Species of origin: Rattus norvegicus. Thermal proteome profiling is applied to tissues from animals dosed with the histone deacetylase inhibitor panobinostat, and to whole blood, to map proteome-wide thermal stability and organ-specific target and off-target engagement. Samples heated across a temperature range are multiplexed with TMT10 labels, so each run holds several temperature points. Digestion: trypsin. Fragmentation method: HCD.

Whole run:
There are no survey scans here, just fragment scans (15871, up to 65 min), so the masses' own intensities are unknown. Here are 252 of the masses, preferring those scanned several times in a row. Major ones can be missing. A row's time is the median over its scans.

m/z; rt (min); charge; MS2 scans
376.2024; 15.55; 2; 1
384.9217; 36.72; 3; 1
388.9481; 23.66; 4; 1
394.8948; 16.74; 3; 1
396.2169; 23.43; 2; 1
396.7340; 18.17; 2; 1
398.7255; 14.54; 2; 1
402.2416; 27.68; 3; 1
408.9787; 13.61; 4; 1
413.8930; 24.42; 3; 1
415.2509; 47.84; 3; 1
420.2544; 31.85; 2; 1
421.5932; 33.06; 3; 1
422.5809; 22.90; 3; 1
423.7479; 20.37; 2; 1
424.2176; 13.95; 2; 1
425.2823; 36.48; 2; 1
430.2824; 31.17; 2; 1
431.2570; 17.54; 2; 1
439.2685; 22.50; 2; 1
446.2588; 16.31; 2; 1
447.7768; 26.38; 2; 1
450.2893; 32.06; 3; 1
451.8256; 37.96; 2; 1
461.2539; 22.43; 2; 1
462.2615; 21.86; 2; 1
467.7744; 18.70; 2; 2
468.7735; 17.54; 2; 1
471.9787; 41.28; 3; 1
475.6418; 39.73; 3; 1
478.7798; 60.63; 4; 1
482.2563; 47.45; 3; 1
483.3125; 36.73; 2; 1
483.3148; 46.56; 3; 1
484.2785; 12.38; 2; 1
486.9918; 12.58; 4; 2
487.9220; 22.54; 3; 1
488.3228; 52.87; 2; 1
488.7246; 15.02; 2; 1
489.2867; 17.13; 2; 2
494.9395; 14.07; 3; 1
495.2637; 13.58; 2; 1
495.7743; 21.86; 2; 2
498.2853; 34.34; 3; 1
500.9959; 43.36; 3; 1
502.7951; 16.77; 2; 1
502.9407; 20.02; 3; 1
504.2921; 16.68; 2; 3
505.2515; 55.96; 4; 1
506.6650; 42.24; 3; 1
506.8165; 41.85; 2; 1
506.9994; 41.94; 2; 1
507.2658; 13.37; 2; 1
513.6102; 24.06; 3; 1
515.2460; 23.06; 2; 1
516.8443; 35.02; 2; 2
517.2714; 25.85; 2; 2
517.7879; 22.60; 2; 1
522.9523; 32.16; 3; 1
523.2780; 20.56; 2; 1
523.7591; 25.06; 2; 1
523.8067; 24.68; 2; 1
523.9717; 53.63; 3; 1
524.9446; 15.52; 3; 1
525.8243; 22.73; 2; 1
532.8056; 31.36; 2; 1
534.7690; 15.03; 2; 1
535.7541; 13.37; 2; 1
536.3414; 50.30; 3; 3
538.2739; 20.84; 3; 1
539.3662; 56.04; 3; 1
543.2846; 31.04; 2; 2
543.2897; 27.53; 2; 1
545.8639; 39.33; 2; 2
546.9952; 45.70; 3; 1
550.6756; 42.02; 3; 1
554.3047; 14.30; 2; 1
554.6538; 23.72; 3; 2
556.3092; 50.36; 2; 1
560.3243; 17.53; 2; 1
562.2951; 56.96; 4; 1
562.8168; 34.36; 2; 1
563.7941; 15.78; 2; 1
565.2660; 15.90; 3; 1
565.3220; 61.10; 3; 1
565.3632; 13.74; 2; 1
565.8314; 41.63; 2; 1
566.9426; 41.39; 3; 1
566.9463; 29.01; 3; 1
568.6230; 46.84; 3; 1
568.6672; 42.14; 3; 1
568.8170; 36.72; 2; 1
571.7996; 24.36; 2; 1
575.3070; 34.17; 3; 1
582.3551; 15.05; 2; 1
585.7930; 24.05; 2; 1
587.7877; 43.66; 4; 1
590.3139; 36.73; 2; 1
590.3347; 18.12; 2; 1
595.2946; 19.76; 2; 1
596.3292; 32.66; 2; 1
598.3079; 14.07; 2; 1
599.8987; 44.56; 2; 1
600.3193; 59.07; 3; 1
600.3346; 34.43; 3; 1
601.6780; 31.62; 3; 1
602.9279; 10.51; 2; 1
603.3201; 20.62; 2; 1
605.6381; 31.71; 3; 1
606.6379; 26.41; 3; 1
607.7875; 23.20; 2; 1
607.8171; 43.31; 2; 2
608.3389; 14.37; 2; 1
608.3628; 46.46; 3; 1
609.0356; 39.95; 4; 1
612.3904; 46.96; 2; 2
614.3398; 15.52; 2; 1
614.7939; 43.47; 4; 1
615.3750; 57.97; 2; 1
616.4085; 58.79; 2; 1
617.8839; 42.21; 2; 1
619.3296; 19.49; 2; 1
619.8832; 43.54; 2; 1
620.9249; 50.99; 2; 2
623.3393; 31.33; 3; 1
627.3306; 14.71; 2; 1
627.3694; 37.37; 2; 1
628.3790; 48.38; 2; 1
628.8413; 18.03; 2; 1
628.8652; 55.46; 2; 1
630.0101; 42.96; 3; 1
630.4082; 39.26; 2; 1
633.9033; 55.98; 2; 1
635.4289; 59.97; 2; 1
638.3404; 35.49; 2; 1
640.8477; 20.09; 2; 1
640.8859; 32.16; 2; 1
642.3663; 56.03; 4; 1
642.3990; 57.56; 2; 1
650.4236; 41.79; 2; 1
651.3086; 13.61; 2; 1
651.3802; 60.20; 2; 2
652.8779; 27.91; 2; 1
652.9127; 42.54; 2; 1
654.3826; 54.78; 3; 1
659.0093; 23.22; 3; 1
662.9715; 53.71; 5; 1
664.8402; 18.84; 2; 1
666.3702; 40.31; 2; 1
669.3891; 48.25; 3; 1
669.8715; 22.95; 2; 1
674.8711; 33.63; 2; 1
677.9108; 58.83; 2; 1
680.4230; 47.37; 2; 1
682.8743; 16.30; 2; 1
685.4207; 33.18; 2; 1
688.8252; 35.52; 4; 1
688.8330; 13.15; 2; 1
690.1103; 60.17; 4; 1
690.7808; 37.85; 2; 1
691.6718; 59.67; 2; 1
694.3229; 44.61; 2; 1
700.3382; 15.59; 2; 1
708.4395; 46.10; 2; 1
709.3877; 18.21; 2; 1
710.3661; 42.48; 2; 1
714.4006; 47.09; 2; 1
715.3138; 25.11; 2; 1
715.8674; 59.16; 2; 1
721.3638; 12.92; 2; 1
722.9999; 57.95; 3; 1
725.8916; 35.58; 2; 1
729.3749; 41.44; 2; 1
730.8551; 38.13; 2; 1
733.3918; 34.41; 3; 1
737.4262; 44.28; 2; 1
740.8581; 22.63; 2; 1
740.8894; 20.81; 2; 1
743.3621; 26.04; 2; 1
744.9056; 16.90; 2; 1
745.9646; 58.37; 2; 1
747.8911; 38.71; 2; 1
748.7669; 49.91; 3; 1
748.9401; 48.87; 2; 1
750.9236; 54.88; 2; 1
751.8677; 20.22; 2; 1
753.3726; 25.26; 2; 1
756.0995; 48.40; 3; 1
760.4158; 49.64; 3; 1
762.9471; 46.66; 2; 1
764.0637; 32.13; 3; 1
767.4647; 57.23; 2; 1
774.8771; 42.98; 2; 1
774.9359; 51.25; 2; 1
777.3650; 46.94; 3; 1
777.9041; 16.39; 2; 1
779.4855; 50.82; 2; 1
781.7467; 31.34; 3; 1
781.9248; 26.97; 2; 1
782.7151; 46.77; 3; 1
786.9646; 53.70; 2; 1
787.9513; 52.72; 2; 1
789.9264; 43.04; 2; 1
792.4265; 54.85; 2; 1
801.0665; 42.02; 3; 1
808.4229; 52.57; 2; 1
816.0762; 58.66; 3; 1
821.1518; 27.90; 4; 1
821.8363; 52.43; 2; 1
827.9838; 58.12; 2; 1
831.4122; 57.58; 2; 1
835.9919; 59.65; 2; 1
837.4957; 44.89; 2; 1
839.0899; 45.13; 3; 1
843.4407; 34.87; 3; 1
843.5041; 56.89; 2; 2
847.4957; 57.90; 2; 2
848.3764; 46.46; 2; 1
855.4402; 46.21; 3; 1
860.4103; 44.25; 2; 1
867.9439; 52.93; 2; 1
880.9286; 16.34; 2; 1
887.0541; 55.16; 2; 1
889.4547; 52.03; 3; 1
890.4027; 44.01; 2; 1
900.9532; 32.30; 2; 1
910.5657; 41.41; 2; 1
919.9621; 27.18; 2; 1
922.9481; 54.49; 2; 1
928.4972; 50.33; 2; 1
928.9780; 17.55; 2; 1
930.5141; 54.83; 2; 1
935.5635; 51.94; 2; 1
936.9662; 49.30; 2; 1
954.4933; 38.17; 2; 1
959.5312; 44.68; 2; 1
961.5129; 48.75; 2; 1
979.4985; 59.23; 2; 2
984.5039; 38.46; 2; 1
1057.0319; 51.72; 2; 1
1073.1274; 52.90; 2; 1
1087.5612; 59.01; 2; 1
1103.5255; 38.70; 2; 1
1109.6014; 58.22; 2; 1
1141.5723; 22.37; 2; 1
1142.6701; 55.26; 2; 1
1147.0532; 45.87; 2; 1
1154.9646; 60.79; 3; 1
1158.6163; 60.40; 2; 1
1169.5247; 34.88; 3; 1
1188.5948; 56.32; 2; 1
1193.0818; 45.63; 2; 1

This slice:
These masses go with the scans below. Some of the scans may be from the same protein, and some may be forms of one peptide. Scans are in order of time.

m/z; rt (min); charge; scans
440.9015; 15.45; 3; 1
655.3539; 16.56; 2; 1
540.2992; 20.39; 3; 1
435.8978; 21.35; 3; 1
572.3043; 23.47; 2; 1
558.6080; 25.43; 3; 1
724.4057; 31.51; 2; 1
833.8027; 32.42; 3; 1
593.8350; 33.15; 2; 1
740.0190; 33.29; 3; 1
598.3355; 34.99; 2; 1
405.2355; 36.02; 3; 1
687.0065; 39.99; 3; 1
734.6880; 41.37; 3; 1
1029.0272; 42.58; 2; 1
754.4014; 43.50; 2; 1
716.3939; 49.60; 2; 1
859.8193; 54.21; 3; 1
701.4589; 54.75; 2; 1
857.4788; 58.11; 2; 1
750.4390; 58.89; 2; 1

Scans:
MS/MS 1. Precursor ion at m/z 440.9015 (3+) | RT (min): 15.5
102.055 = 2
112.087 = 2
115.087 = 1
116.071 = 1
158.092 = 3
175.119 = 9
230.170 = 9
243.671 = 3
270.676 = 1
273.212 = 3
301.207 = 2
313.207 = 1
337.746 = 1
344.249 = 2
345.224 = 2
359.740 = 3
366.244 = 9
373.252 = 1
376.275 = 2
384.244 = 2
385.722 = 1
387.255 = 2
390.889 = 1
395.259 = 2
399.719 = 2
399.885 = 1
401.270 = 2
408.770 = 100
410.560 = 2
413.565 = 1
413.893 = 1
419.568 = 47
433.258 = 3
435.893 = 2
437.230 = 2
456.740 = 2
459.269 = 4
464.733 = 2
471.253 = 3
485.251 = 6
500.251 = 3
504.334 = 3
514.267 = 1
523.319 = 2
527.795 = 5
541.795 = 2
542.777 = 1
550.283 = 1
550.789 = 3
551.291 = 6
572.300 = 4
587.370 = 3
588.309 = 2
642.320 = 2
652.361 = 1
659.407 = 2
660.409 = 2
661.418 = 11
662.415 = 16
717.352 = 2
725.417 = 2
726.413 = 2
Ion assignments: E immonium = 102.055, R-NH3 immonium = 112.087, y_1-NH3 = 158.092, y_1 = 175.119, tag ion = 230.170, a_1 = 273.212, b_1 = 301.207, y_3 = 345.224, b_2-CH4SO = 384.244, prec-CH4SO^3+ = 419.568, y_7^2+ = 437.230, y_4 = 459.269, y_5 = 588.309, y_6 = 717.352
First choice: (tmt)-AM(ox)REENGLR [fairly confident, 90%]
Source protein: Glutamine synthetase (Glul, P09606)

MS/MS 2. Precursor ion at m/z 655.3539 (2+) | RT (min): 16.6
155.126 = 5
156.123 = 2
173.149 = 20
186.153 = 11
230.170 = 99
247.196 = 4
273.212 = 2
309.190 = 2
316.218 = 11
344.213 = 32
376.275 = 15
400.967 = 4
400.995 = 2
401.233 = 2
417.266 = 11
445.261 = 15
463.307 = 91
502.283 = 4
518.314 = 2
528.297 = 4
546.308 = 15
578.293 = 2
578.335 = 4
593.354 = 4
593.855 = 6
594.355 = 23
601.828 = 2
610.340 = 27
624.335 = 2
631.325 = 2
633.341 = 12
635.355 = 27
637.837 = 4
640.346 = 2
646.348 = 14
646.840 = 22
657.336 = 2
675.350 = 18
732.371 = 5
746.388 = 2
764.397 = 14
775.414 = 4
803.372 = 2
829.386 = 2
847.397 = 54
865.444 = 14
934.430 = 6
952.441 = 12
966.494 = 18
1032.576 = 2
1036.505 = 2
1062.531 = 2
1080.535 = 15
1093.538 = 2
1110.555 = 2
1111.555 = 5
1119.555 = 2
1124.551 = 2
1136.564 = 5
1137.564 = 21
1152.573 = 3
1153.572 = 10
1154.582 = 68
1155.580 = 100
Ion assignments: tag ion = 230.170, a_1 = 316.218, b_1 = 344.213, y_1 = 376.275, a_2 = 417.266, b_2 = 445.261, y_2 = 463.307, a_3 = 518.314, b_3-H2O = 528.297, b_3 = 546.308, y_3 = 578.335, y_4 = 635.355, prec-H2O^2+ = 646.348, prec-NH3^2+ = 646.840, b_4-H2O = 657.336, b_4 = 675.350, b_5 = 732.371, y_5-H2O = 746.388, y_5 = 764.397, b_6-H2O = 829.386, b_6 = 847.397, y_6 = 865.444, b_7 = 934.430, y_7 = 966.494
First choice: (tmt)-NTTEGDSK(tmt) [confident, 99%]
Source protein: Condensin complex subunit 1 (Ncapd2, A6ILS7)

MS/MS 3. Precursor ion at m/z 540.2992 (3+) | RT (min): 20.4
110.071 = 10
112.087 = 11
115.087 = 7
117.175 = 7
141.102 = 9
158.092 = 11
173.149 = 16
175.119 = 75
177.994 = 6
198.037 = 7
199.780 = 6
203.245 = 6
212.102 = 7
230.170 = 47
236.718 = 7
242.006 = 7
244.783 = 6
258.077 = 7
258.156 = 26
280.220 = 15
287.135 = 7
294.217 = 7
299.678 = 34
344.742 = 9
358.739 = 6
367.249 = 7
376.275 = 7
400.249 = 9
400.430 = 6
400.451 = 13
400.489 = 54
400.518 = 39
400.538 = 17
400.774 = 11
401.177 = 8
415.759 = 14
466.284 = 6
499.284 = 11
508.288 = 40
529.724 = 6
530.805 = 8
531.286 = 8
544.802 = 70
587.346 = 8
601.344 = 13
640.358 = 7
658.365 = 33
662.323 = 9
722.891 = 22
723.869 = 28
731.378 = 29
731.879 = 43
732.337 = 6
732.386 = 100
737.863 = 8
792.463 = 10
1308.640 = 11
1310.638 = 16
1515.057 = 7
Ion assignments: R-NH3 immonium = 112.087, y_1-NH3 = 158.092, y_1 = 175.119, tag ion = 230.170, y_2-NH3 = 287.135, b_1^2+ = 294.217, b_2^2+ = 358.739, y_3-NH3 = 401.177, b_3^2+ = 415.759, y_4 = 531.286, b_5^2+ = 544.802, b_6^2+ = 601.344, b_7^2+ = 658.365, b_8^2+ = 722.891
First choice: (tmt)-K(tmt)ENEELNER [confident, 99%]
Source protein: Rho-associated protein kinase 1 (Rock1, Q63644)

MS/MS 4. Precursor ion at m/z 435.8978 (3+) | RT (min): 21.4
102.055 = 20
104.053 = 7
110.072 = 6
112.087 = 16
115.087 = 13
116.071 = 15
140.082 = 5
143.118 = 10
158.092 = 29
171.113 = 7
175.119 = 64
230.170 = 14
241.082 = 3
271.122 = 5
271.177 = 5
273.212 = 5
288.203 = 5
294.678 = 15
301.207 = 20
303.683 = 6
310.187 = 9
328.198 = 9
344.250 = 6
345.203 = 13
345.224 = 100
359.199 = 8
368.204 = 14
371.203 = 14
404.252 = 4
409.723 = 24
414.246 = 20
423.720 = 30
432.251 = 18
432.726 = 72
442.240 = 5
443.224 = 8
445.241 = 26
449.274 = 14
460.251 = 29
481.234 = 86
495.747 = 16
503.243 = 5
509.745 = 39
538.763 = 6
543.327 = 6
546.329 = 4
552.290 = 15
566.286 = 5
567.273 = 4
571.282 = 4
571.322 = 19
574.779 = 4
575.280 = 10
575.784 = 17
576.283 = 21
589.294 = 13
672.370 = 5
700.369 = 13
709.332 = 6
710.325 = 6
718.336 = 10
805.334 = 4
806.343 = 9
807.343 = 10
Against scan 1, this peptide measures about 15.01 Da lighter. The peaks in common include scan 1's b_1, y_1 and y_3.
Ion assignments: E immonium = 102.055, M immonium = 104.053, R-NH3 immonium = 112.087, int(GL-CO) = 143.118, y_1-NH3 = 158.092, int(GL) = 171.113, y_1 = 175.119, tag ion = 230.170, y_2-NH3 = 271.177, a_1 = 273.212, y_2 = 288.203, b_3^2+ = 294.678, b_1 = 301.207, y_3-NH3 = 328.198, y_3 = 345.224, b_4^2+ = 359.199, a_2 = 404.252, b_5^2+ = 423.720, b_2 = 432.251, y_4-H2O = 442.240, y_4-NH3 = 443.224, y_4 = 460.251, b_6^2+ = 481.234, y_8^2+ = 503.243, b_7^2+ = 509.745, b_8^2+ = 566.286, y_5-H2O = 571.282, b_3-NH3 = 571.322, y_5 = 589.294, b_4-NH3 = 700.369, y_6 = 718.336
First choice: (tmt)-AMREEN(deam)GLR [confident, 99%]
Source protein: Glutamine synthetase (Glul, P09606)

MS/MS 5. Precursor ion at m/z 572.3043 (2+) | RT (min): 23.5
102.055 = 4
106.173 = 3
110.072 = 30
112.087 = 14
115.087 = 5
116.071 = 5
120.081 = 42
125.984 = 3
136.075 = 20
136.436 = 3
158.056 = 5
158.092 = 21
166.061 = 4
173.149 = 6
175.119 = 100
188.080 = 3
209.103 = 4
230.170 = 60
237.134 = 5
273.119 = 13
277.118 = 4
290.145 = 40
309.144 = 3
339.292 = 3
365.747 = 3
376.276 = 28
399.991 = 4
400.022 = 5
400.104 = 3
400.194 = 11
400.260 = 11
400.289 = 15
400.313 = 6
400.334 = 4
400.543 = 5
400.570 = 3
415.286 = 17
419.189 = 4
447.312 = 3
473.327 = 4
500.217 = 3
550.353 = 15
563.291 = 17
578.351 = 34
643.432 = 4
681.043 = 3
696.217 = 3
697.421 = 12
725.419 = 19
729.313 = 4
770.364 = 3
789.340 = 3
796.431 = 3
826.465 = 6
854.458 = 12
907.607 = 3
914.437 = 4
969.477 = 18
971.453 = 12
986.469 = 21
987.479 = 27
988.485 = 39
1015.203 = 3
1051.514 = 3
Ion assignments: E immonium = 102.055, R-NH3 immonium = 112.087, F immonium = 120.081, Y immonium = 136.075, y_1-NH3 = 158.092, y_1 = 175.119, tag ion = 230.170, y_2-NH3 = 273.119, int(FE) = 277.118, y_2 = 290.145, b_2 = 415.286, y_3 = 419.189, a_3 = 550.353, prec-H2O^2+ = 563.291, b_3 = 578.351, a_4 = 697.421, b_4 = 725.419, y_5 = 729.313, a_5 = 826.465, b_5 = 854.458, b_6 = 969.477
First choice: K(tmt)GYFEDR [doubtful, 30%] or (tmt)-KGYFEDR [doubtful, 10%]
The doubt is over which residue is modified.
Source protein: Glutamine synthetase (Glul, P09606), if the peptide is right

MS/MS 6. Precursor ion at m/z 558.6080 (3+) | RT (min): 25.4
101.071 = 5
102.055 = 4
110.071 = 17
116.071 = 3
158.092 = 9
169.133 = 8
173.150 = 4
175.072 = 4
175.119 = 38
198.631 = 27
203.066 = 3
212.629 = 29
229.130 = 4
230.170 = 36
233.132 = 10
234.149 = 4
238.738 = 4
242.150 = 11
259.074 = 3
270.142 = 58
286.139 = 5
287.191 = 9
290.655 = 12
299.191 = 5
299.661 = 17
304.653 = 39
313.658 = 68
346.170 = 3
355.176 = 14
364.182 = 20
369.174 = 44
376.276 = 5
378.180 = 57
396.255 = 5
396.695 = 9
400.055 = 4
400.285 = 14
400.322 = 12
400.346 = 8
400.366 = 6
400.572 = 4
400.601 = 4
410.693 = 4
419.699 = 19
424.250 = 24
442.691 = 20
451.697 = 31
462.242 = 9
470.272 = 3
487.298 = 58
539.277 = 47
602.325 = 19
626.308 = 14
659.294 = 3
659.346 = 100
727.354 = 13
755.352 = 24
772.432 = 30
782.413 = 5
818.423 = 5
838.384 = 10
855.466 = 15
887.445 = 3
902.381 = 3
Ion assignments: Q immonium = 101.071, E immonium = 102.055, H immonium = 110.071, y_1-NH3 = 158.092, int(DS-CO) = 175.072, y_1 = 175.119, int(DS) = 203.066, b_2^2+ = 212.629, y_2-NH3 = 229.130, tag ion = 230.170, int(LQ) = 242.150, b_3^2+ = 270.142, int(IGD) = 286.139, b_1 = 287.191, b_4-H2O^2+ = 304.653, b_4^2+ = 313.658, b_5-H2O^2+ = 369.174, b_5^2+ = 378.180, a_2 = 396.255, b_2 = 424.250, b_6-H2O^2+ = 442.691, b_6^2+ = 451.697, y_4-NH3 = 470.272, y_4 = 487.298, b_3 = 539.277, y_5 = 602.325, b_4 = 626.308, y_6 = 659.346, a_5 = 727.354, b_5 = 755.352, y_7 = 772.432, b_6-CH4SO = 838.384, y_8-CH4SO = 855.466, b_6 = 902.381
First choice: (tmt)-GHDSEM(ox)IGDLQAR [confident, 99%]
Source protein: Rho-associated protein kinase 1 (Rock1, Q63644)

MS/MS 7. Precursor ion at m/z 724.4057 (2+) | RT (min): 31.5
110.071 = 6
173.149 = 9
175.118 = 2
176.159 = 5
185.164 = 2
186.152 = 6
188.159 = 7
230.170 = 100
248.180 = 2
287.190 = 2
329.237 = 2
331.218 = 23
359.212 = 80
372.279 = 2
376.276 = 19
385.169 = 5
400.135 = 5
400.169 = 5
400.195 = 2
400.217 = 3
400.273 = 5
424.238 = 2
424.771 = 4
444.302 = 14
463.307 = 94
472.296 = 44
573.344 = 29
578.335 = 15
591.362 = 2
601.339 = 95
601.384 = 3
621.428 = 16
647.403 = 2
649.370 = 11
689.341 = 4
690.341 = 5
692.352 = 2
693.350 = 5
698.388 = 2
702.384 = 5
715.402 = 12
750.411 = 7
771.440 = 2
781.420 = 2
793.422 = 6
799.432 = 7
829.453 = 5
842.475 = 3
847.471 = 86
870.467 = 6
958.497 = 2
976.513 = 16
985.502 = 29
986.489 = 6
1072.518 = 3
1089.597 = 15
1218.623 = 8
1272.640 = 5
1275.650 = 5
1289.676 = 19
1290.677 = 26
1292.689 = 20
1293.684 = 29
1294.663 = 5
Ion assignments: tag ion = 230.170, a_1 = 331.218, b_1 = 359.212, y_1 = 376.276, int(PTAD) = 385.169, y_6^2+ = 424.238, a_2 = 444.302, y_2 = 463.307, b_2 = 472.296, a_3 = 573.344, y_3 = 578.335, b_3 = 601.339, y_4 = 649.370, b_4 = 698.388, prec-H2O^2+ = 715.402, y_5 = 750.411, a_5 = 771.440, b_5-H2O = 781.420, b_5 = 799.432, y_6-H2O = 829.453, a_6 = 842.475, y_6 = 847.471, b_6 = 870.467, y_7-H2O = 958.497, y_7 = 976.513, b_7 = 985.502, y_8 = 1089.597
First choice: (tmt)-ELEPTADSK(tmt) [confident, 99%]
Source protein: Synergin gamma (Synrg, Q9JKC9)

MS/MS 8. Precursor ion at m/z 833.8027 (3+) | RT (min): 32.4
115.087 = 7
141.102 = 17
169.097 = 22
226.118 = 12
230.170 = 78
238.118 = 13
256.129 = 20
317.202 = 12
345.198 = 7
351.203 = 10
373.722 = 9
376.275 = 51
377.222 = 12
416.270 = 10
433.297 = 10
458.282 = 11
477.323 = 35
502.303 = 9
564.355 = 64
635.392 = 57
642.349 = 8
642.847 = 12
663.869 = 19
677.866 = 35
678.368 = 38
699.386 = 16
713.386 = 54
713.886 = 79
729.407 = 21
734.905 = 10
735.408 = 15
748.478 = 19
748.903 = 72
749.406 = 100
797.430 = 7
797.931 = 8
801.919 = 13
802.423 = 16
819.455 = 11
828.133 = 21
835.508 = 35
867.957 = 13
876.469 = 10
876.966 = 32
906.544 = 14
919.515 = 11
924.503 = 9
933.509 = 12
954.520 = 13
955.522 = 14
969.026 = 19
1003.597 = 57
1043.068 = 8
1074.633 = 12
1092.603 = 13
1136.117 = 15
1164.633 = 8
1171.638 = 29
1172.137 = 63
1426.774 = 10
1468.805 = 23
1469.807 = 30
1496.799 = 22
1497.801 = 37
Ion assignments: int(PA-CO) = 141.102, int(PA) = 169.097, int(PQ) = 226.118, tag ion = 230.170, int(PAS-H2O) = 238.118, int(PAS) = 256.129, b_1 = 317.202, b_5^2+ = 373.722, y_1 = 376.275, b_2 = 416.270, y_2 = 477.323, y_8^2+ = 502.303, y_3 = 564.355, y_4 = 635.392, b_11^2+ = 642.349, b_11^2+ M+1 = 642.847, b_12^2+ = 677.866, b_12^2+ M+1 = 678.368, b_13^2+ = 713.386, b_13^2+ M+1 = 713.886, b_5-NH3 = 729.407, y_5 = 748.478, b_14^2+ = 748.903, b_14^2+ M+1 = 749.406, b_15^2+ = 797.430, b_15^2+ M+1 = 797.931, prec-NH3^3+ = 828.133, y_6 = 835.508, b_17-NH3^2+ = 867.957, b_17^2+ = 876.469, y_7 = 906.544, b_7-NH3 = 954.520, b_7-NH3 M+1 = 955.522, y_8 = 1003.597, y_9 = 1074.633, a_14 = 1468.805, a_14 M+1 = 1469.807, b_14 = 1496.799, b_14 M+1 = 1497.801
First choice: (tmt)-SVSSRPQPAGSAAAPASLASTK(tmt) [confident, 99%]
Source protein: Synergin gamma (Synrg, Q9JKC9)

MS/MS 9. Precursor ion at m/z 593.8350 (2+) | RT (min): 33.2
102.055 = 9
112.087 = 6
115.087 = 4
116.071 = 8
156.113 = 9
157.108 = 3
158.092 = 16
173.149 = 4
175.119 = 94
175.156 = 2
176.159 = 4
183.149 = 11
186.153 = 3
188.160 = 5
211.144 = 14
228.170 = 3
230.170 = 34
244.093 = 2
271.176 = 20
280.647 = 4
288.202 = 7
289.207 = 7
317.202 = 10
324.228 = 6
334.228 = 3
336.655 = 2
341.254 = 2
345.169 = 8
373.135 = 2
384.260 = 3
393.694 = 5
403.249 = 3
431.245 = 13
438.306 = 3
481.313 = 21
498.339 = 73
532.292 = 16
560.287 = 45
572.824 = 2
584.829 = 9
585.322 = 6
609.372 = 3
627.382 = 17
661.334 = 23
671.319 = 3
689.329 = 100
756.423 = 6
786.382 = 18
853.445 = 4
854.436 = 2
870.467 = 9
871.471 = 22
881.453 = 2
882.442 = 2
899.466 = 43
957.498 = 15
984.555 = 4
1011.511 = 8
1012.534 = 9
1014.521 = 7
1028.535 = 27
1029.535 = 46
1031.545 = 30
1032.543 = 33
Ion assignments: E immonium = 102.055, R-NH3 immonium = 112.087, y_1-H2O = 157.108, y_1-NH3 = 158.092, y_1 = 175.119, int(PL-CO) = 183.149, int(PL) = 211.144, tag ion = 230.170, int(NE) = 244.093, y_2-NH3 = 271.176, y_2 = 288.202, a_1 = 289.207, b_1 = 317.202, int(PLL) = 324.228, int(NEE) = 373.135, y_3-NH3 = 384.260, a_2 = 403.249, b_2 = 431.245, y_4-NH3 = 481.313, y_4 = 498.339, a_3 = 532.292, b_3 = 560.287, prec-H2O^2+ = 584.829, prec-NH3^2+ = 585.322, y_5-H2O = 609.372, y_5 = 627.382, a_4 = 661.334, b_4-H2O = 671.319, b_4 = 689.329, y_6 = 756.423, b_5 = 786.382, y_7-NH3 = 853.445, y_7 = 870.467, a_6 = 871.471, b_6-H2O = 881.453, b_6-NH3 = 882.442, b_6 = 899.466
First choice: (tmt)-SNEEPLLR [confident, 99%]
Source protein: ribonucleoside-diphosphate reductase (Rrm2b, D4ADQ1)

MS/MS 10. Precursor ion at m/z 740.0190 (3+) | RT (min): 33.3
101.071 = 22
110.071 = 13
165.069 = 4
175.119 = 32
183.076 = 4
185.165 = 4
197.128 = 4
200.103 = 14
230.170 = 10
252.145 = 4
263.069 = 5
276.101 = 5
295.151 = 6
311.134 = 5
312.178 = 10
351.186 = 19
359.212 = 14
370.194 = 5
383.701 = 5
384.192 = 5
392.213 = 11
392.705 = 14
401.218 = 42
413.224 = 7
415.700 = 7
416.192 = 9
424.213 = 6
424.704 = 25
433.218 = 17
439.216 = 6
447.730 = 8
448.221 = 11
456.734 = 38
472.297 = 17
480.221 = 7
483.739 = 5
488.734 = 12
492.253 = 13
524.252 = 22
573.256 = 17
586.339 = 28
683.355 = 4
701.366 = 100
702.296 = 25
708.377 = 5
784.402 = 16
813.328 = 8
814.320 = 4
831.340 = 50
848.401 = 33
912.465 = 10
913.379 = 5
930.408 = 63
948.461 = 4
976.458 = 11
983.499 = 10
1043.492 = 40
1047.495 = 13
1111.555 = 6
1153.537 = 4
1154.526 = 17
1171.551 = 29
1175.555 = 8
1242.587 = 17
Ion assignments: Q immonium = 101.071, H immonium = 110.071, y_1 = 175.119, int(QA) = 200.103, tag ion = 230.170, int(DM(ox)) = 263.069, int(M(ox)Q) = 276.101, y_2-NH3 = 295.151, y_2 = 312.178, b_1 = 359.212, y_3 = 413.224, b_2 = 472.297, y_4 = 573.256, b_3 = 586.339, b_4-H2O = 683.355, b_4 = 701.366, y_5 = 702.296, b_5-CH4SO = 784.402, y_6-H2O = 813.328, y_6-NH3 = 814.320, y_6 = 831.340, b_5 = 848.401, b_6-CH4SO = 912.465, y_7-NH3 = 913.379, y_7 = 930.408, a_6 = 948.461, b_6 = 976.458, b_7-CH4SO = 983.499, y_8 = 1043.492, b_7 = 1047.495, b_8-CH4SO = 1111.555, y_9-H2O = 1153.537, y_9-NH3 = 1154.526, y_9 = 1171.551, b_8 = 1175.555, y_10 = 1242.587
First choice: (tmt)-ELNDM(ox)QAQLVEEC(cam)THR [confident, 99%]
Source protein: Rho-associated protein kinase 1 (Rock1, Q63644)

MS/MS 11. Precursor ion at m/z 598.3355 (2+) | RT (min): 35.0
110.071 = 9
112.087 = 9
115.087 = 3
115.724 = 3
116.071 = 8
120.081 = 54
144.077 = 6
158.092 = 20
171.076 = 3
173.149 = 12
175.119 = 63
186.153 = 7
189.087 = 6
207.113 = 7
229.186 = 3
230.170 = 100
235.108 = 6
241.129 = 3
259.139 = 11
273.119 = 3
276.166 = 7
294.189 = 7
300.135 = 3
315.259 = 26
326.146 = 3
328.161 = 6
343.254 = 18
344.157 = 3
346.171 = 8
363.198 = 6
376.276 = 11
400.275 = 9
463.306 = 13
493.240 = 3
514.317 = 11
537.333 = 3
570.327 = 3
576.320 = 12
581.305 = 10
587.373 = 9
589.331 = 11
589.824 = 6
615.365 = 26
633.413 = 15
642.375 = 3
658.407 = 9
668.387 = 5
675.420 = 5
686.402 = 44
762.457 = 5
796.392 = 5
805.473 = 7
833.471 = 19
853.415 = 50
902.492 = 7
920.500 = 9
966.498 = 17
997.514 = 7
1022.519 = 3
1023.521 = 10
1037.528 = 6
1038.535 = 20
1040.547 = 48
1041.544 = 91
Ion assignments: R-NH3 immonium = 112.087, F immonium = 120.081, y_1-NH3 = 158.092, int(ST-H2O) = 171.076, y_1 = 175.119, int(ST) = 189.087, int(FS-CO) = 207.113, tag ion = 230.170, int(FS) = 235.108, y_2-NH3 = 259.139, int(GNT) = 273.119, y_2 = 276.166, a_1 = 315.259, b_1 = 343.254, int(GNTA) = 344.157, y_3-NH3 = 346.171, y_3 = 363.198, b_2 = 400.275, y_4-NH3 = 493.240, b_3 = 514.317, y_5 = 581.305, a_4 = 587.373, prec-H2O^2+ = 589.331, prec-NH3^2+ = 589.824, b_4 = 615.365, a_5 = 658.407, b_5-H2O = 668.387, b_5 = 686.402, y_7 = 796.392, a_6 = 805.473, b_6 = 833.471, y_8 = 853.415, b_7-H2O = 902.492, b_7 = 920.500
First choice: (tmt)-IGNTAFSTR [confident, 99%]
Source protein: Peptide-N(4)-(N-acetyl-beta-glucosaminyl)asparagine amidase (Ngly1, Q5XI55)

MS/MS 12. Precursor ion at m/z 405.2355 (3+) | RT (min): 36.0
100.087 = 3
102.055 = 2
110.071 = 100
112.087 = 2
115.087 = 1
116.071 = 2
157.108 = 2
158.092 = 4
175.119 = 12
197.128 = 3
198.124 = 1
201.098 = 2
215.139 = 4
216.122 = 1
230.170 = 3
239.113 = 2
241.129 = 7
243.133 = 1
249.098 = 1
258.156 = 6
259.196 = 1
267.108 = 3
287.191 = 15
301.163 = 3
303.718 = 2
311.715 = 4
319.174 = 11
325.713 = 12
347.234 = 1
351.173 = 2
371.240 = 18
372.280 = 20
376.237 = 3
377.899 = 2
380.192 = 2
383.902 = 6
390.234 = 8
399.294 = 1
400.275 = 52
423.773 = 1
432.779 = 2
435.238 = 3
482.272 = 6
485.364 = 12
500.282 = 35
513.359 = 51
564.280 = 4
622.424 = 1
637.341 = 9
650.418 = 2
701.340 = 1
Ion assignments: E immonium = 102.055, H immonium = 110.071, R-NH3 immonium = 112.087, y_1-H2O = 157.108, y_1-NH3 = 158.092, y_1 = 175.119, int(EI-CO) = 215.139, tag ion = 230.170, int(HE-CO) = 239.113, int(EI) = 243.133, int(HE-H2O) = 249.098, y_2-CH4SO = 258.156, a_1 = 259.196, int(HE) = 267.108, b_1 = 287.191, y_5-CH4SO^2+ = 319.174, b_4^2+ = 325.713, y_5^2+ = 351.173, y_3-CH4SO = 371.240, a_2 = 372.280, int(LHE) = 380.192, prec-CH4SO^3+ = 383.902, b_5^2+ = 390.234, b_2 = 400.275, y_3 = 435.238, a_3 = 485.364, y_4-CH4SO = 500.282, b_3 = 513.359, y_4 = 564.280, a_4 = 622.424, y_5-CH4SO = 637.341, b_4 = 650.418, y_5 = 701.340
First choice: (tmt)-GLLHEIM(ox)R [confident, 99%]
Source protein: N-myc (and STAT) interactor (Nmi, A0ABK0L347)

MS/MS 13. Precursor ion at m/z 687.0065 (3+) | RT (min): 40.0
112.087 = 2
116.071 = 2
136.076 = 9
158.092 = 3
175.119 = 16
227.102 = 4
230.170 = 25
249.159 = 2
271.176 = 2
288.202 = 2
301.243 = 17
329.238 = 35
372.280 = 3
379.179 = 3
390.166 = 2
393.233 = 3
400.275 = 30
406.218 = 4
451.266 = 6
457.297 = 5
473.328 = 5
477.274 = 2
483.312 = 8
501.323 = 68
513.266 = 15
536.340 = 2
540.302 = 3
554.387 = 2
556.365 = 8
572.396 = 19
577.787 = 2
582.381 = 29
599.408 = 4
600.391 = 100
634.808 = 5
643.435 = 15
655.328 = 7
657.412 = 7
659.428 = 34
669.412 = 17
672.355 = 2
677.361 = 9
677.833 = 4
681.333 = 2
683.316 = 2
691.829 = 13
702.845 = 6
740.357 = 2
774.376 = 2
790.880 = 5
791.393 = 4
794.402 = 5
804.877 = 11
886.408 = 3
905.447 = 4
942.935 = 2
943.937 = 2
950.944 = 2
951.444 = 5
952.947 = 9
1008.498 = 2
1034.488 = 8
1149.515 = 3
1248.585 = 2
Ion assignments: R-NH3 immonium = 112.087, Y immonium = 136.076, y_1-NH3 = 158.092, y_1 = 175.119, tag ion = 230.170, y_2-NH3 = 271.176, y_2 = 288.202, int(PEY) = 390.166, b_1 = 393.233, b_4^2+ = 406.218, y_3 = 451.266, b_6^2+ = 513.266, b_2 = 540.302, b_7^2+ = 577.787, b_8^2+ = 634.808, b_3 = 655.328, y_5 = 677.361, prec-NH3^3+ = 681.333, b_9-NH3^2+ = 683.316, b_9^2+ = 691.829, y_11^2+ = 702.845, b_10^2+ = 740.357, y_6-NH3 = 774.376, b_4-NH3 = 794.402, b_11^2+ = 804.877, b_12^2+ = 886.408, y_7 = 905.447, b_6-NH3 = 1008.498, y_8 = 1034.488, y_9 = 1149.515, y_10 = 1248.585
First choice: (tmt)-YFDRVDENNPEYLR [confident, 99%]
Source protein: Alpha-adducin (Add1, Q63028)

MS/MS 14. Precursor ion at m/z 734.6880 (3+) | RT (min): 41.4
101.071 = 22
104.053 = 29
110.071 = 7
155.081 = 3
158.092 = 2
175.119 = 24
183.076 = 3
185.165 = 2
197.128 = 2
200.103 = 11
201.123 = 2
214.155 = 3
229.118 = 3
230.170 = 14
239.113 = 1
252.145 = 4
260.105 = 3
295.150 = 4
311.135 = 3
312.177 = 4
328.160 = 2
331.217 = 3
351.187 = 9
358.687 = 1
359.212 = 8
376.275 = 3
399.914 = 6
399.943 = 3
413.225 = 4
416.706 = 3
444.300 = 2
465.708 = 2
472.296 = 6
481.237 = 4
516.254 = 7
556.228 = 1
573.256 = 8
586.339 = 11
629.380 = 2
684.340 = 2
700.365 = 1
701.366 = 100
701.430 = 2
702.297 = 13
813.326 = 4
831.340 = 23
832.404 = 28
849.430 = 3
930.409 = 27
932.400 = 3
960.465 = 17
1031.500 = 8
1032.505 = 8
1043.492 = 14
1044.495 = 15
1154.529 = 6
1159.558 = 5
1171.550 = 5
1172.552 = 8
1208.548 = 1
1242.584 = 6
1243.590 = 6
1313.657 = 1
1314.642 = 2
Compared with scan 10, the neutral mass is about 15.99 Da lighter. The peaks in common include that scan's y_3, y_4, y_5, y_6, y_7, y_8, y_9 and y_10. Shifted by that mass: that scan's b_5 to 832.404, b_6 to 960.465, b_7 to 1031.500, b_8 to 1159.558.
Ion assignments: Q immonium = 101.071, M immonium = 104.053, H immonium = 110.071, y_1-NH3 = 158.092, y_1 = 175.119, int(QA) = 200.103, int(VE-CO) = 201.123, int(VE) = 229.118, tag ion = 230.170, int(TH) = 239.113, int(MQ) = 260.105, y_2-NH3 = 295.150, y_2 = 312.177, int(QAQ) = 328.160, a_1 = 331.217, b_1 = 359.212, y_3 = 413.225, a_2 = 444.300, y_7^2+ = 465.708, b_2 = 472.296, y_4-NH3 = 556.228, y_4 = 573.256, b_3 = 586.339, b_4-NH3 = 684.340, b_4 = 701.366, y_5 = 702.297, y_6-H2O = 813.326, y_6 = 831.340, b_5 = 832.404, y_7 = 930.409, b_6 = 960.465, b_7 = 1031.500, b_7 M+1 = 1032.505, y_8 = 1043.492, y_8 M+1 = 1044.495, y_9-NH3 = 1154.529, b_8 = 1159.558, y_9 = 1171.550, y_9 M+1 = 1172.552, y_10 = 1242.584, y_10 M+1 = 1243.590
First choice: (tmt)-ELNDMQAQLVEEC(cam)THR [confident, 99%]
Source protein: Rho-associated protein kinase 1 (Rock1, Q63644)

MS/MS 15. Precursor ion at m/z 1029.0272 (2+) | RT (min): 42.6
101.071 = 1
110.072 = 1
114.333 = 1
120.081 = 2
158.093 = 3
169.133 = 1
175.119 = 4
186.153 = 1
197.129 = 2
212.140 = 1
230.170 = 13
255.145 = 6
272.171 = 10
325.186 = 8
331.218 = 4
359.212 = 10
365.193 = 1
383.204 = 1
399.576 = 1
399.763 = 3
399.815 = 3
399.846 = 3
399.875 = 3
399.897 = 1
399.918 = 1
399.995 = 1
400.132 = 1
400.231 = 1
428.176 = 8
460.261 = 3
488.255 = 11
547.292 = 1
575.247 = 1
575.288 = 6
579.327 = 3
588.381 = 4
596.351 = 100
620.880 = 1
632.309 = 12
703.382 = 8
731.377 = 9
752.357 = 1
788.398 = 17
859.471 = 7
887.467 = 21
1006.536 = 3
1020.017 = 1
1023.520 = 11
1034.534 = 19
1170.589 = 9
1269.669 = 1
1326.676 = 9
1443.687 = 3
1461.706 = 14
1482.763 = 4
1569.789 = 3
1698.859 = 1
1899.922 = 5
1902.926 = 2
Ion assignments: Q immonium = 101.071, F immonium = 120.081, y_1-NH3 = 158.093, int(PV-CO) = 169.133, y_1 = 175.119, int(PV) = 197.129, tag ion = 230.170, y_2-NH3 = 255.145, y_2 = 272.171, int(PVQ) = 325.186, a_1 = 331.218, b_1 = 359.212, y_3-NH3 = 383.204, y_3 = 400.231, int(PSQD) = 428.176, a_2 = 460.261, b_2 = 488.255, a_3 = 547.292, b_3 = 575.288, y_5-NH3 = 579.327, y_5 = 596.351, b_4 = 632.309, a_5 = 703.382, b_5 = 731.377, b_6 = 788.398, a_7 = 859.471, b_7 = 887.467, a_8 = 1006.536, prec-H2O^2+ = 1020.017, y_9 = 1023.520, b_8 = 1034.534, y_10 = 1170.589, y_11 = 1269.669, y_12 = 1326.676, b_12-H2O = 1443.687, b_12 = 1461.706, y_14 = 1482.763, y_15 = 1569.789, y_16 = 1698.859
First choice: (tmt)-EESGVGVFPSQDPVQPR [confident, 99%]
Source protein: Synergin gamma (Synrg, Q9JKC9)

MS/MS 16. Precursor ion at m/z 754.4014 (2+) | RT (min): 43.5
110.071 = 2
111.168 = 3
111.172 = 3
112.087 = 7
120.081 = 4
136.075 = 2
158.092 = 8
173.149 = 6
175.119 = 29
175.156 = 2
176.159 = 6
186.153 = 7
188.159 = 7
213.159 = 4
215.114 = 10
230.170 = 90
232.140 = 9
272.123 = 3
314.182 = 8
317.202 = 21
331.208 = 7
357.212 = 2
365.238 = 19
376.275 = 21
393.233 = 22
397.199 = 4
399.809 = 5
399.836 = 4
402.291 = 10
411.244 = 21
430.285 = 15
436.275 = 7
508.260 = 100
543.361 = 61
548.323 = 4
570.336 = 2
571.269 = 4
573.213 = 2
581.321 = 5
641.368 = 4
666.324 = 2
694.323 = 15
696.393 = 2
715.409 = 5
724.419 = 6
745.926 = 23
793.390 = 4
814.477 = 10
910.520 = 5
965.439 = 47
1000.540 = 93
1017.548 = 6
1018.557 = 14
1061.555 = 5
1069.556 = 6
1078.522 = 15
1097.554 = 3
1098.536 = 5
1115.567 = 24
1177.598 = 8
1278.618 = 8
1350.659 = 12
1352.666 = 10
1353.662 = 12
Ion assignments: R-NH3 immonium = 112.087, Y immonium = 136.075, y_1-NH3 = 158.092, y_1 = 175.119, int(IV) = 213.159, y_2-NH3 = 215.114, tag ion = 230.170, y_2 = 232.140, int(VGD) = 272.123, y_3-NH3 = 314.182, y_3 = 331.208, a_1 = 365.238, b_1 = 393.233, b_2 = 508.260, y_5 = 543.361, a_4 = 666.324, b_4 = 694.323, y_7 = 715.409, b_5 = 793.390, y_8 = 814.477, b_7 = 965.439, y_10 = 1000.540, b_8 = 1078.522, y_11-H2O = 1097.554, y_11-NH3 = 1098.536, y_11 = 1115.567, b_9 = 1177.598
First choice: (tmt)-YN(deam)GEVGDIVVGR [confident, 99%]
Source protein: Exosome complex component RRP4 (Exosc2, A6JU28)

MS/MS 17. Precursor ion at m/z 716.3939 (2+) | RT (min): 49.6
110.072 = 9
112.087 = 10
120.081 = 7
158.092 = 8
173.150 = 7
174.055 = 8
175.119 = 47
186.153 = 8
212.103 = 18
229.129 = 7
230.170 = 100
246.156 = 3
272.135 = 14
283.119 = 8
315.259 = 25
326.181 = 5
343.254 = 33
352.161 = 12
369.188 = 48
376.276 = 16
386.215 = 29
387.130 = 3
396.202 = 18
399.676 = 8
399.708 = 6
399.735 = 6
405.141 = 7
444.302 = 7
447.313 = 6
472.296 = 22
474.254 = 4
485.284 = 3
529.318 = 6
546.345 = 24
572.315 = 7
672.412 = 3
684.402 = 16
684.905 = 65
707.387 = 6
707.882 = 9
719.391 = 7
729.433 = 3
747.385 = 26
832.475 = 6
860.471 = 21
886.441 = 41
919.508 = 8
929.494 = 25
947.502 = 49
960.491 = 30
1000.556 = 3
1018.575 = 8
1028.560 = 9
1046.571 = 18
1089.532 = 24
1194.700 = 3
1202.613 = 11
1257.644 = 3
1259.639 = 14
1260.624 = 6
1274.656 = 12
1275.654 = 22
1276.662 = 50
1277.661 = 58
Ion assignments: R-NH3 immonium = 112.087, y_1-NH3 = 158.092, y_1 = 175.119, int(PN) = 212.103, tag ion = 230.170, y_2-NH3 = 272.135, a_1 = 315.259, b_1 = 343.254, y_3-NH3 = 369.188, y_3 = 386.215, int(EGW(diox)-H2O) = 387.130, int(EGW(diox)) = 405.141, a_2 = 444.302, b_2 = 472.296, y_4 = 485.284, b_3 = 529.318, y_5 = 572.315, prec-H2O^2+ = 707.387, prec-NH3^2+ = 707.882, a_4 = 719.391, b_4 = 747.385, a_5 = 832.475, b_5 = 860.471, y_7-NH3 = 886.441, a_6 = 919.508, b_6-H2O = 929.494, b_6 = 947.502, y_8 = 960.491, a_7 = 1018.575, b_7-H2O = 1028.560, b_7 = 1046.571, y_9 = 1089.532
First choice: (tmt)-IEGW(diox)LSVPNR [fairly confident, 90%]
Source protein: Rho-associated protein kinase 1 (Rock1, Q63644)

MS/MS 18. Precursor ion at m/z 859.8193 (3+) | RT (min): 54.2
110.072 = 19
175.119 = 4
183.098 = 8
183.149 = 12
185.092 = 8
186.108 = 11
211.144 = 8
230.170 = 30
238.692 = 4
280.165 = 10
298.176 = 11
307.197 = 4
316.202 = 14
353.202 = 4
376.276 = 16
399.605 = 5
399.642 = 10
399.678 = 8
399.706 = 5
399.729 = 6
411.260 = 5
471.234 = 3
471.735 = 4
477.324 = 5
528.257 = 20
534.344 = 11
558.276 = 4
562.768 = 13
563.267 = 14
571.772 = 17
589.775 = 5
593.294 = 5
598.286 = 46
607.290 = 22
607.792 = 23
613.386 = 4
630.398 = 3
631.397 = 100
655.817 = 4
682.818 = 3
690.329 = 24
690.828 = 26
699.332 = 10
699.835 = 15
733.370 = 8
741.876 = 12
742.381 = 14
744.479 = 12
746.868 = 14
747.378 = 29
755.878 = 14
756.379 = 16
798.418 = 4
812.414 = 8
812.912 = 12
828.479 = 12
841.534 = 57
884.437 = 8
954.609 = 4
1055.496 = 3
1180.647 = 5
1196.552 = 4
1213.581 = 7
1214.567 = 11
Ion assignments: H immonium = 110.072, int(IP-CO) = 183.149, int(PS) = 185.092, int(IP) = 211.144, tag ion = 230.170, int(PSL-H2O) = 280.165, int(PSL) = 298.176, y_4-H2O^2+ = 307.197, y_4^2+ = 316.202, y_1 = 376.276, int(PSLL) = 411.260, b_7^2+ = 471.234, b_7^2+ M+1 = 471.735, y_2 = 477.324, b_8^2+ = 528.257, y_3 = 534.344, b_9-H2O^2+ = 562.768, b_9-H2O^2+ M+1 = 563.267, b_9^2+ = 571.772, b_10-H2O^2+ = 598.286, b_10^2+ = 607.290, b_10^2+ M+1 = 607.792, y_4-H2O = 613.386, y_4 = 631.397, b_11^2+ = 655.817, b_12-H2O^2+ = 690.329, b_12-NH3^2+ = 690.828, b_12^2+ = 699.332, b_12^2+ M+1 = 699.835, y_5 = 744.479, b_13-H2O^2+ = 746.868, b_5 = 747.378, b_13^2+ = 755.878, b_13^2+ M+1 = 756.379, b_14^2+ = 812.414, b_14^2+ M+1 = 812.912, y_6 = 841.534, b_6 = 884.437, y_7 = 954.609, b_8 = 1055.496, b_10-NH3 = 1196.552, b_10 = 1213.581
First choice: (tmt)-TSNSQHGNSAPSLLIPLPGTK(tmt) [confident, 99%]
Source protein: Synergin gamma (Synrg, Q9JKC9)

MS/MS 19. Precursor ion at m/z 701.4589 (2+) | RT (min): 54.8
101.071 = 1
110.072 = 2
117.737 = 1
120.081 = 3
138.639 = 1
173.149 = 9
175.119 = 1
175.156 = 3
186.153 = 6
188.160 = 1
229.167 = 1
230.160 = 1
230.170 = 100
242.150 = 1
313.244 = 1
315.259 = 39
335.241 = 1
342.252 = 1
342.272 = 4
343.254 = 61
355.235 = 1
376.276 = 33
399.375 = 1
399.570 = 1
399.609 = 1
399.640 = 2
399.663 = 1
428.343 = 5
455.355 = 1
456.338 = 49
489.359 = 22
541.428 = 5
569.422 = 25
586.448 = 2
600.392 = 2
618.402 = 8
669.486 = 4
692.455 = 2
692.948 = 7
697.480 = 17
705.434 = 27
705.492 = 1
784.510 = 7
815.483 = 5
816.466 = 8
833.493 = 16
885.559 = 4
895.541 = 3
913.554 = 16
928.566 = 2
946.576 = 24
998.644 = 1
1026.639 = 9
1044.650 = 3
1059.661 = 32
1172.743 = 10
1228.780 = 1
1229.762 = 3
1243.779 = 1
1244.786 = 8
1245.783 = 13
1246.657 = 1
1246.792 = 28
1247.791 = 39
Ion assignments: Q immonium = 101.071, tag ion = 230.170, int(LQ) = 242.150, a_1 = 315.259, b_1 = 343.254, int(LLQ) = 355.235, y_1 = 376.276, a_2 = 428.343, b_2 = 456.338, y_2 = 489.359, a_3 = 541.428, b_3 = 569.422, y_3-H2O = 600.392, y_3 = 618.402, a_4 = 669.486, prec-H2O^2+ = 692.455, prec-NH3^2+ = 692.948, b_4 = 697.480, y_4 = 705.434, b_5 = 784.510, y_5-H2O = 815.483, y_5-NH3 = 816.466, y_5 = 833.493, a_6 = 885.559, b_6-H2O = 895.541, b_6 = 913.554, y_6-H2O = 928.566, y_6 = 946.576, a_7 = 998.644, b_7 = 1026.639, y_7 = 1059.661
First choice: (tmt)-ILLQSELK(tmt) [confident, 99%]
Source protein: Rho-associated protein kinase 1 (Rock1, Q63644)

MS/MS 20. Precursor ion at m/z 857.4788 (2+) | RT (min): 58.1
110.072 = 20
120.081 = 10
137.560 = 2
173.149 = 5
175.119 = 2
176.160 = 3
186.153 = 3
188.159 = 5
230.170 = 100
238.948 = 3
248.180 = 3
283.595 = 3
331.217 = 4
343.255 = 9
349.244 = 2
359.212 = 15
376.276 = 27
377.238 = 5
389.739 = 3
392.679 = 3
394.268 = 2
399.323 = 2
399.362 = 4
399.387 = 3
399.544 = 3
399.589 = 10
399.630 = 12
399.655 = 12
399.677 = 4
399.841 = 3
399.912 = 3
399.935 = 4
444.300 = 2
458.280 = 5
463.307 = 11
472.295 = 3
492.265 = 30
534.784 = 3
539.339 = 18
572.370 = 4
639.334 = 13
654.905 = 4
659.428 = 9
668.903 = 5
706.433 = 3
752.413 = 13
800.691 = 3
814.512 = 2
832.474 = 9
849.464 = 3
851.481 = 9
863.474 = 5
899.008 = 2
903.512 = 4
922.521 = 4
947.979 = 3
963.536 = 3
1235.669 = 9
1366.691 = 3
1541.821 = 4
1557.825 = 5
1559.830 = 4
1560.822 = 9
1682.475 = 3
Ion assignments: F immonium = 120.081, tag ion = 230.170, a_1 = 349.244, y_1 = 376.276, b_1 = 377.238, y_2 = 463.307, b_2 = 492.265, b_3 = 639.334, b_4 = 752.413, b_5 = 851.481, y_6 = 863.474, b_6 = 922.521
First choice: (tmt)-FDFLVANSQSK(tmt) [confident, 99%]
Source protein: Synergin gamma (Synrg, Q9JKC9)

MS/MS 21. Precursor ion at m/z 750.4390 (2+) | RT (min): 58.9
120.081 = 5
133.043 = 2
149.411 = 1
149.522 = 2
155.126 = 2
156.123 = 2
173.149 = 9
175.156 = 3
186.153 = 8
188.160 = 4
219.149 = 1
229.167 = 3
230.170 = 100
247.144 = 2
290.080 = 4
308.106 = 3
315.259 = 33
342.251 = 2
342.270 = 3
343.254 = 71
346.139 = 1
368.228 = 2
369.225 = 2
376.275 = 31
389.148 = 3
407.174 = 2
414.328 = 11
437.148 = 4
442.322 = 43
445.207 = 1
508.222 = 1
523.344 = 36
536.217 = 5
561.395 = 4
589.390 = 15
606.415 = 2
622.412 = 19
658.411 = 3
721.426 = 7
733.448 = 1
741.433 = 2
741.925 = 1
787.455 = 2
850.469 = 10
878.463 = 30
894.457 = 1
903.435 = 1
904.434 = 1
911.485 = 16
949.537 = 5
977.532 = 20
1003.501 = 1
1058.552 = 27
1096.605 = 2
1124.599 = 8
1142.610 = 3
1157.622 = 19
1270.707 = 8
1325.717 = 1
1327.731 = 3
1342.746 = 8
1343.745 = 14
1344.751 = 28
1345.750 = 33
Ion assignments: F immonium = 120.081, C(cam) immonium = 133.043, int(VF-CO) = 219.149, tag ion = 230.170, int(VF) = 247.144, int(C(cam)E) = 290.080, int(FC(cam)) = 308.106, a_1 = 315.259, b_1 = 343.254, y_1 = 376.275, int(C(cam)EV) = 389.148, int(VFC(cam)) = 407.174, a_2 = 414.328, int(FC(cam)E) = 437.148, b_2 = 442.322, y_2 = 523.344, int(VFC(cam)E) = 536.217, a_3 = 561.395, b_3 = 589.390, y_3 = 622.412, y_4-H2O = 733.448, prec-H2O^2+ = 741.433, prec-NH3^2+ = 741.925, a_5 = 850.469, b_5 = 878.463, y_5-NH3 = 894.457, y_5 = 911.485, a_6 = 949.537, b_6 = 977.532, y_6 = 1058.552, a_7 = 1096.605, b_7 = 1124.599, y_7 = 1157.622
First choice: (tmt)-LVFC(cam)EVFK(tmt) [confident, 99%]
Source protein: Glutamine synthetase (Glul, P09606)

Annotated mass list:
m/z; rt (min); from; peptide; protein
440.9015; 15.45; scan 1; (tmt)-AM(ox)REENGLR; Glul
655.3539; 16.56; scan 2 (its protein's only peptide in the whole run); (tmt)-NTTEGDSK(tmt); Ncapd2 (rests on one peptide)
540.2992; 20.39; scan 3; (tmt)-K(tmt)ENEELNER; Rock1
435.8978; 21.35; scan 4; (tmt)-AMREEN(deam)GLR; Glul
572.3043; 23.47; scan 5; K(tmt)GYFEDR (only a guess); Glul, if the peptide is right
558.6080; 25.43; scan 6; (tmt)-GHDSEM(ox)IGDLQAR; Rock1
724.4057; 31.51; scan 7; (tmt)-ELEPTADSK(tmt); Synrg
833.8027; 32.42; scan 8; (tmt)-SVSSRPQPAGSAAAPASLASTK(tmt); Synrg
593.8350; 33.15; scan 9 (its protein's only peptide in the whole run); (tmt)-SNEEPLLR; Rrm2b (rests on one peptide)
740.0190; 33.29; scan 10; (tmt)-ELNDM(ox)QAQLVEEC(cam)THR; Rock1
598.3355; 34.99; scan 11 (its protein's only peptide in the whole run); (tmt)-IGNTAFSTR; Ngly1 (rests on one peptide)
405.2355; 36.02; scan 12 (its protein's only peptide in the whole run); (tmt)-GLLHEIM(ox)R; Nmi (rests on one peptide)
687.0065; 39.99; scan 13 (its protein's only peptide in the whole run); (tmt)-YFDRVDENNPEYLR; Add1 (rests on one peptide)
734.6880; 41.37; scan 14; (tmt)-ELNDMQAQLVEEC(cam)THR; Rock1
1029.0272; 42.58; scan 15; (tmt)-EESGVGVFPSQDPVQPR; Synrg
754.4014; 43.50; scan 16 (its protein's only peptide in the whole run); (tmt)-YN(deam)GEVGDIVVGR; Exosc2 (rests on one peptide)
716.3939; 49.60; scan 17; (tmt)-IEGW(diox)LSVPNR; Rock1
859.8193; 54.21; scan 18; (tmt)-TSNSQHGNSAPSLLIPLPGTK(tmt); Synrg
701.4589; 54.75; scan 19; (tmt)-ILLQSELK(tmt); Rock1
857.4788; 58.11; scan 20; (tmt)-FDFLVANSQSK(tmt); Synrg
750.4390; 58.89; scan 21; (tmt)-LVFC(cam)EVFK(tmt); Glul

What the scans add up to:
- Scans 1, 4 and 21: 2 peptides of Glutamine synthetase (Glul, P09606). These scans cover residues 96-103 and 260-268 of its 373 residues. Scan 5 may belong here too.
- Scans 3, 6, 10, 14, 17 and 19: 5 peptides of Rho-associated protein kinase 1 (Rock1, Q63644). These scans cover residues 618-630, 784-791, 957-965, 1058-1073 and 1136-1145 of its 1369 residues.
- Scans 7, 8, 15, 18 and 20: 5 peptides of Synergin gamma (Synrg, Q9JKC9). These scans cover residues 370-386, 584-604, 640-648, 736-757 and 1052-1062 of its 1329 residues.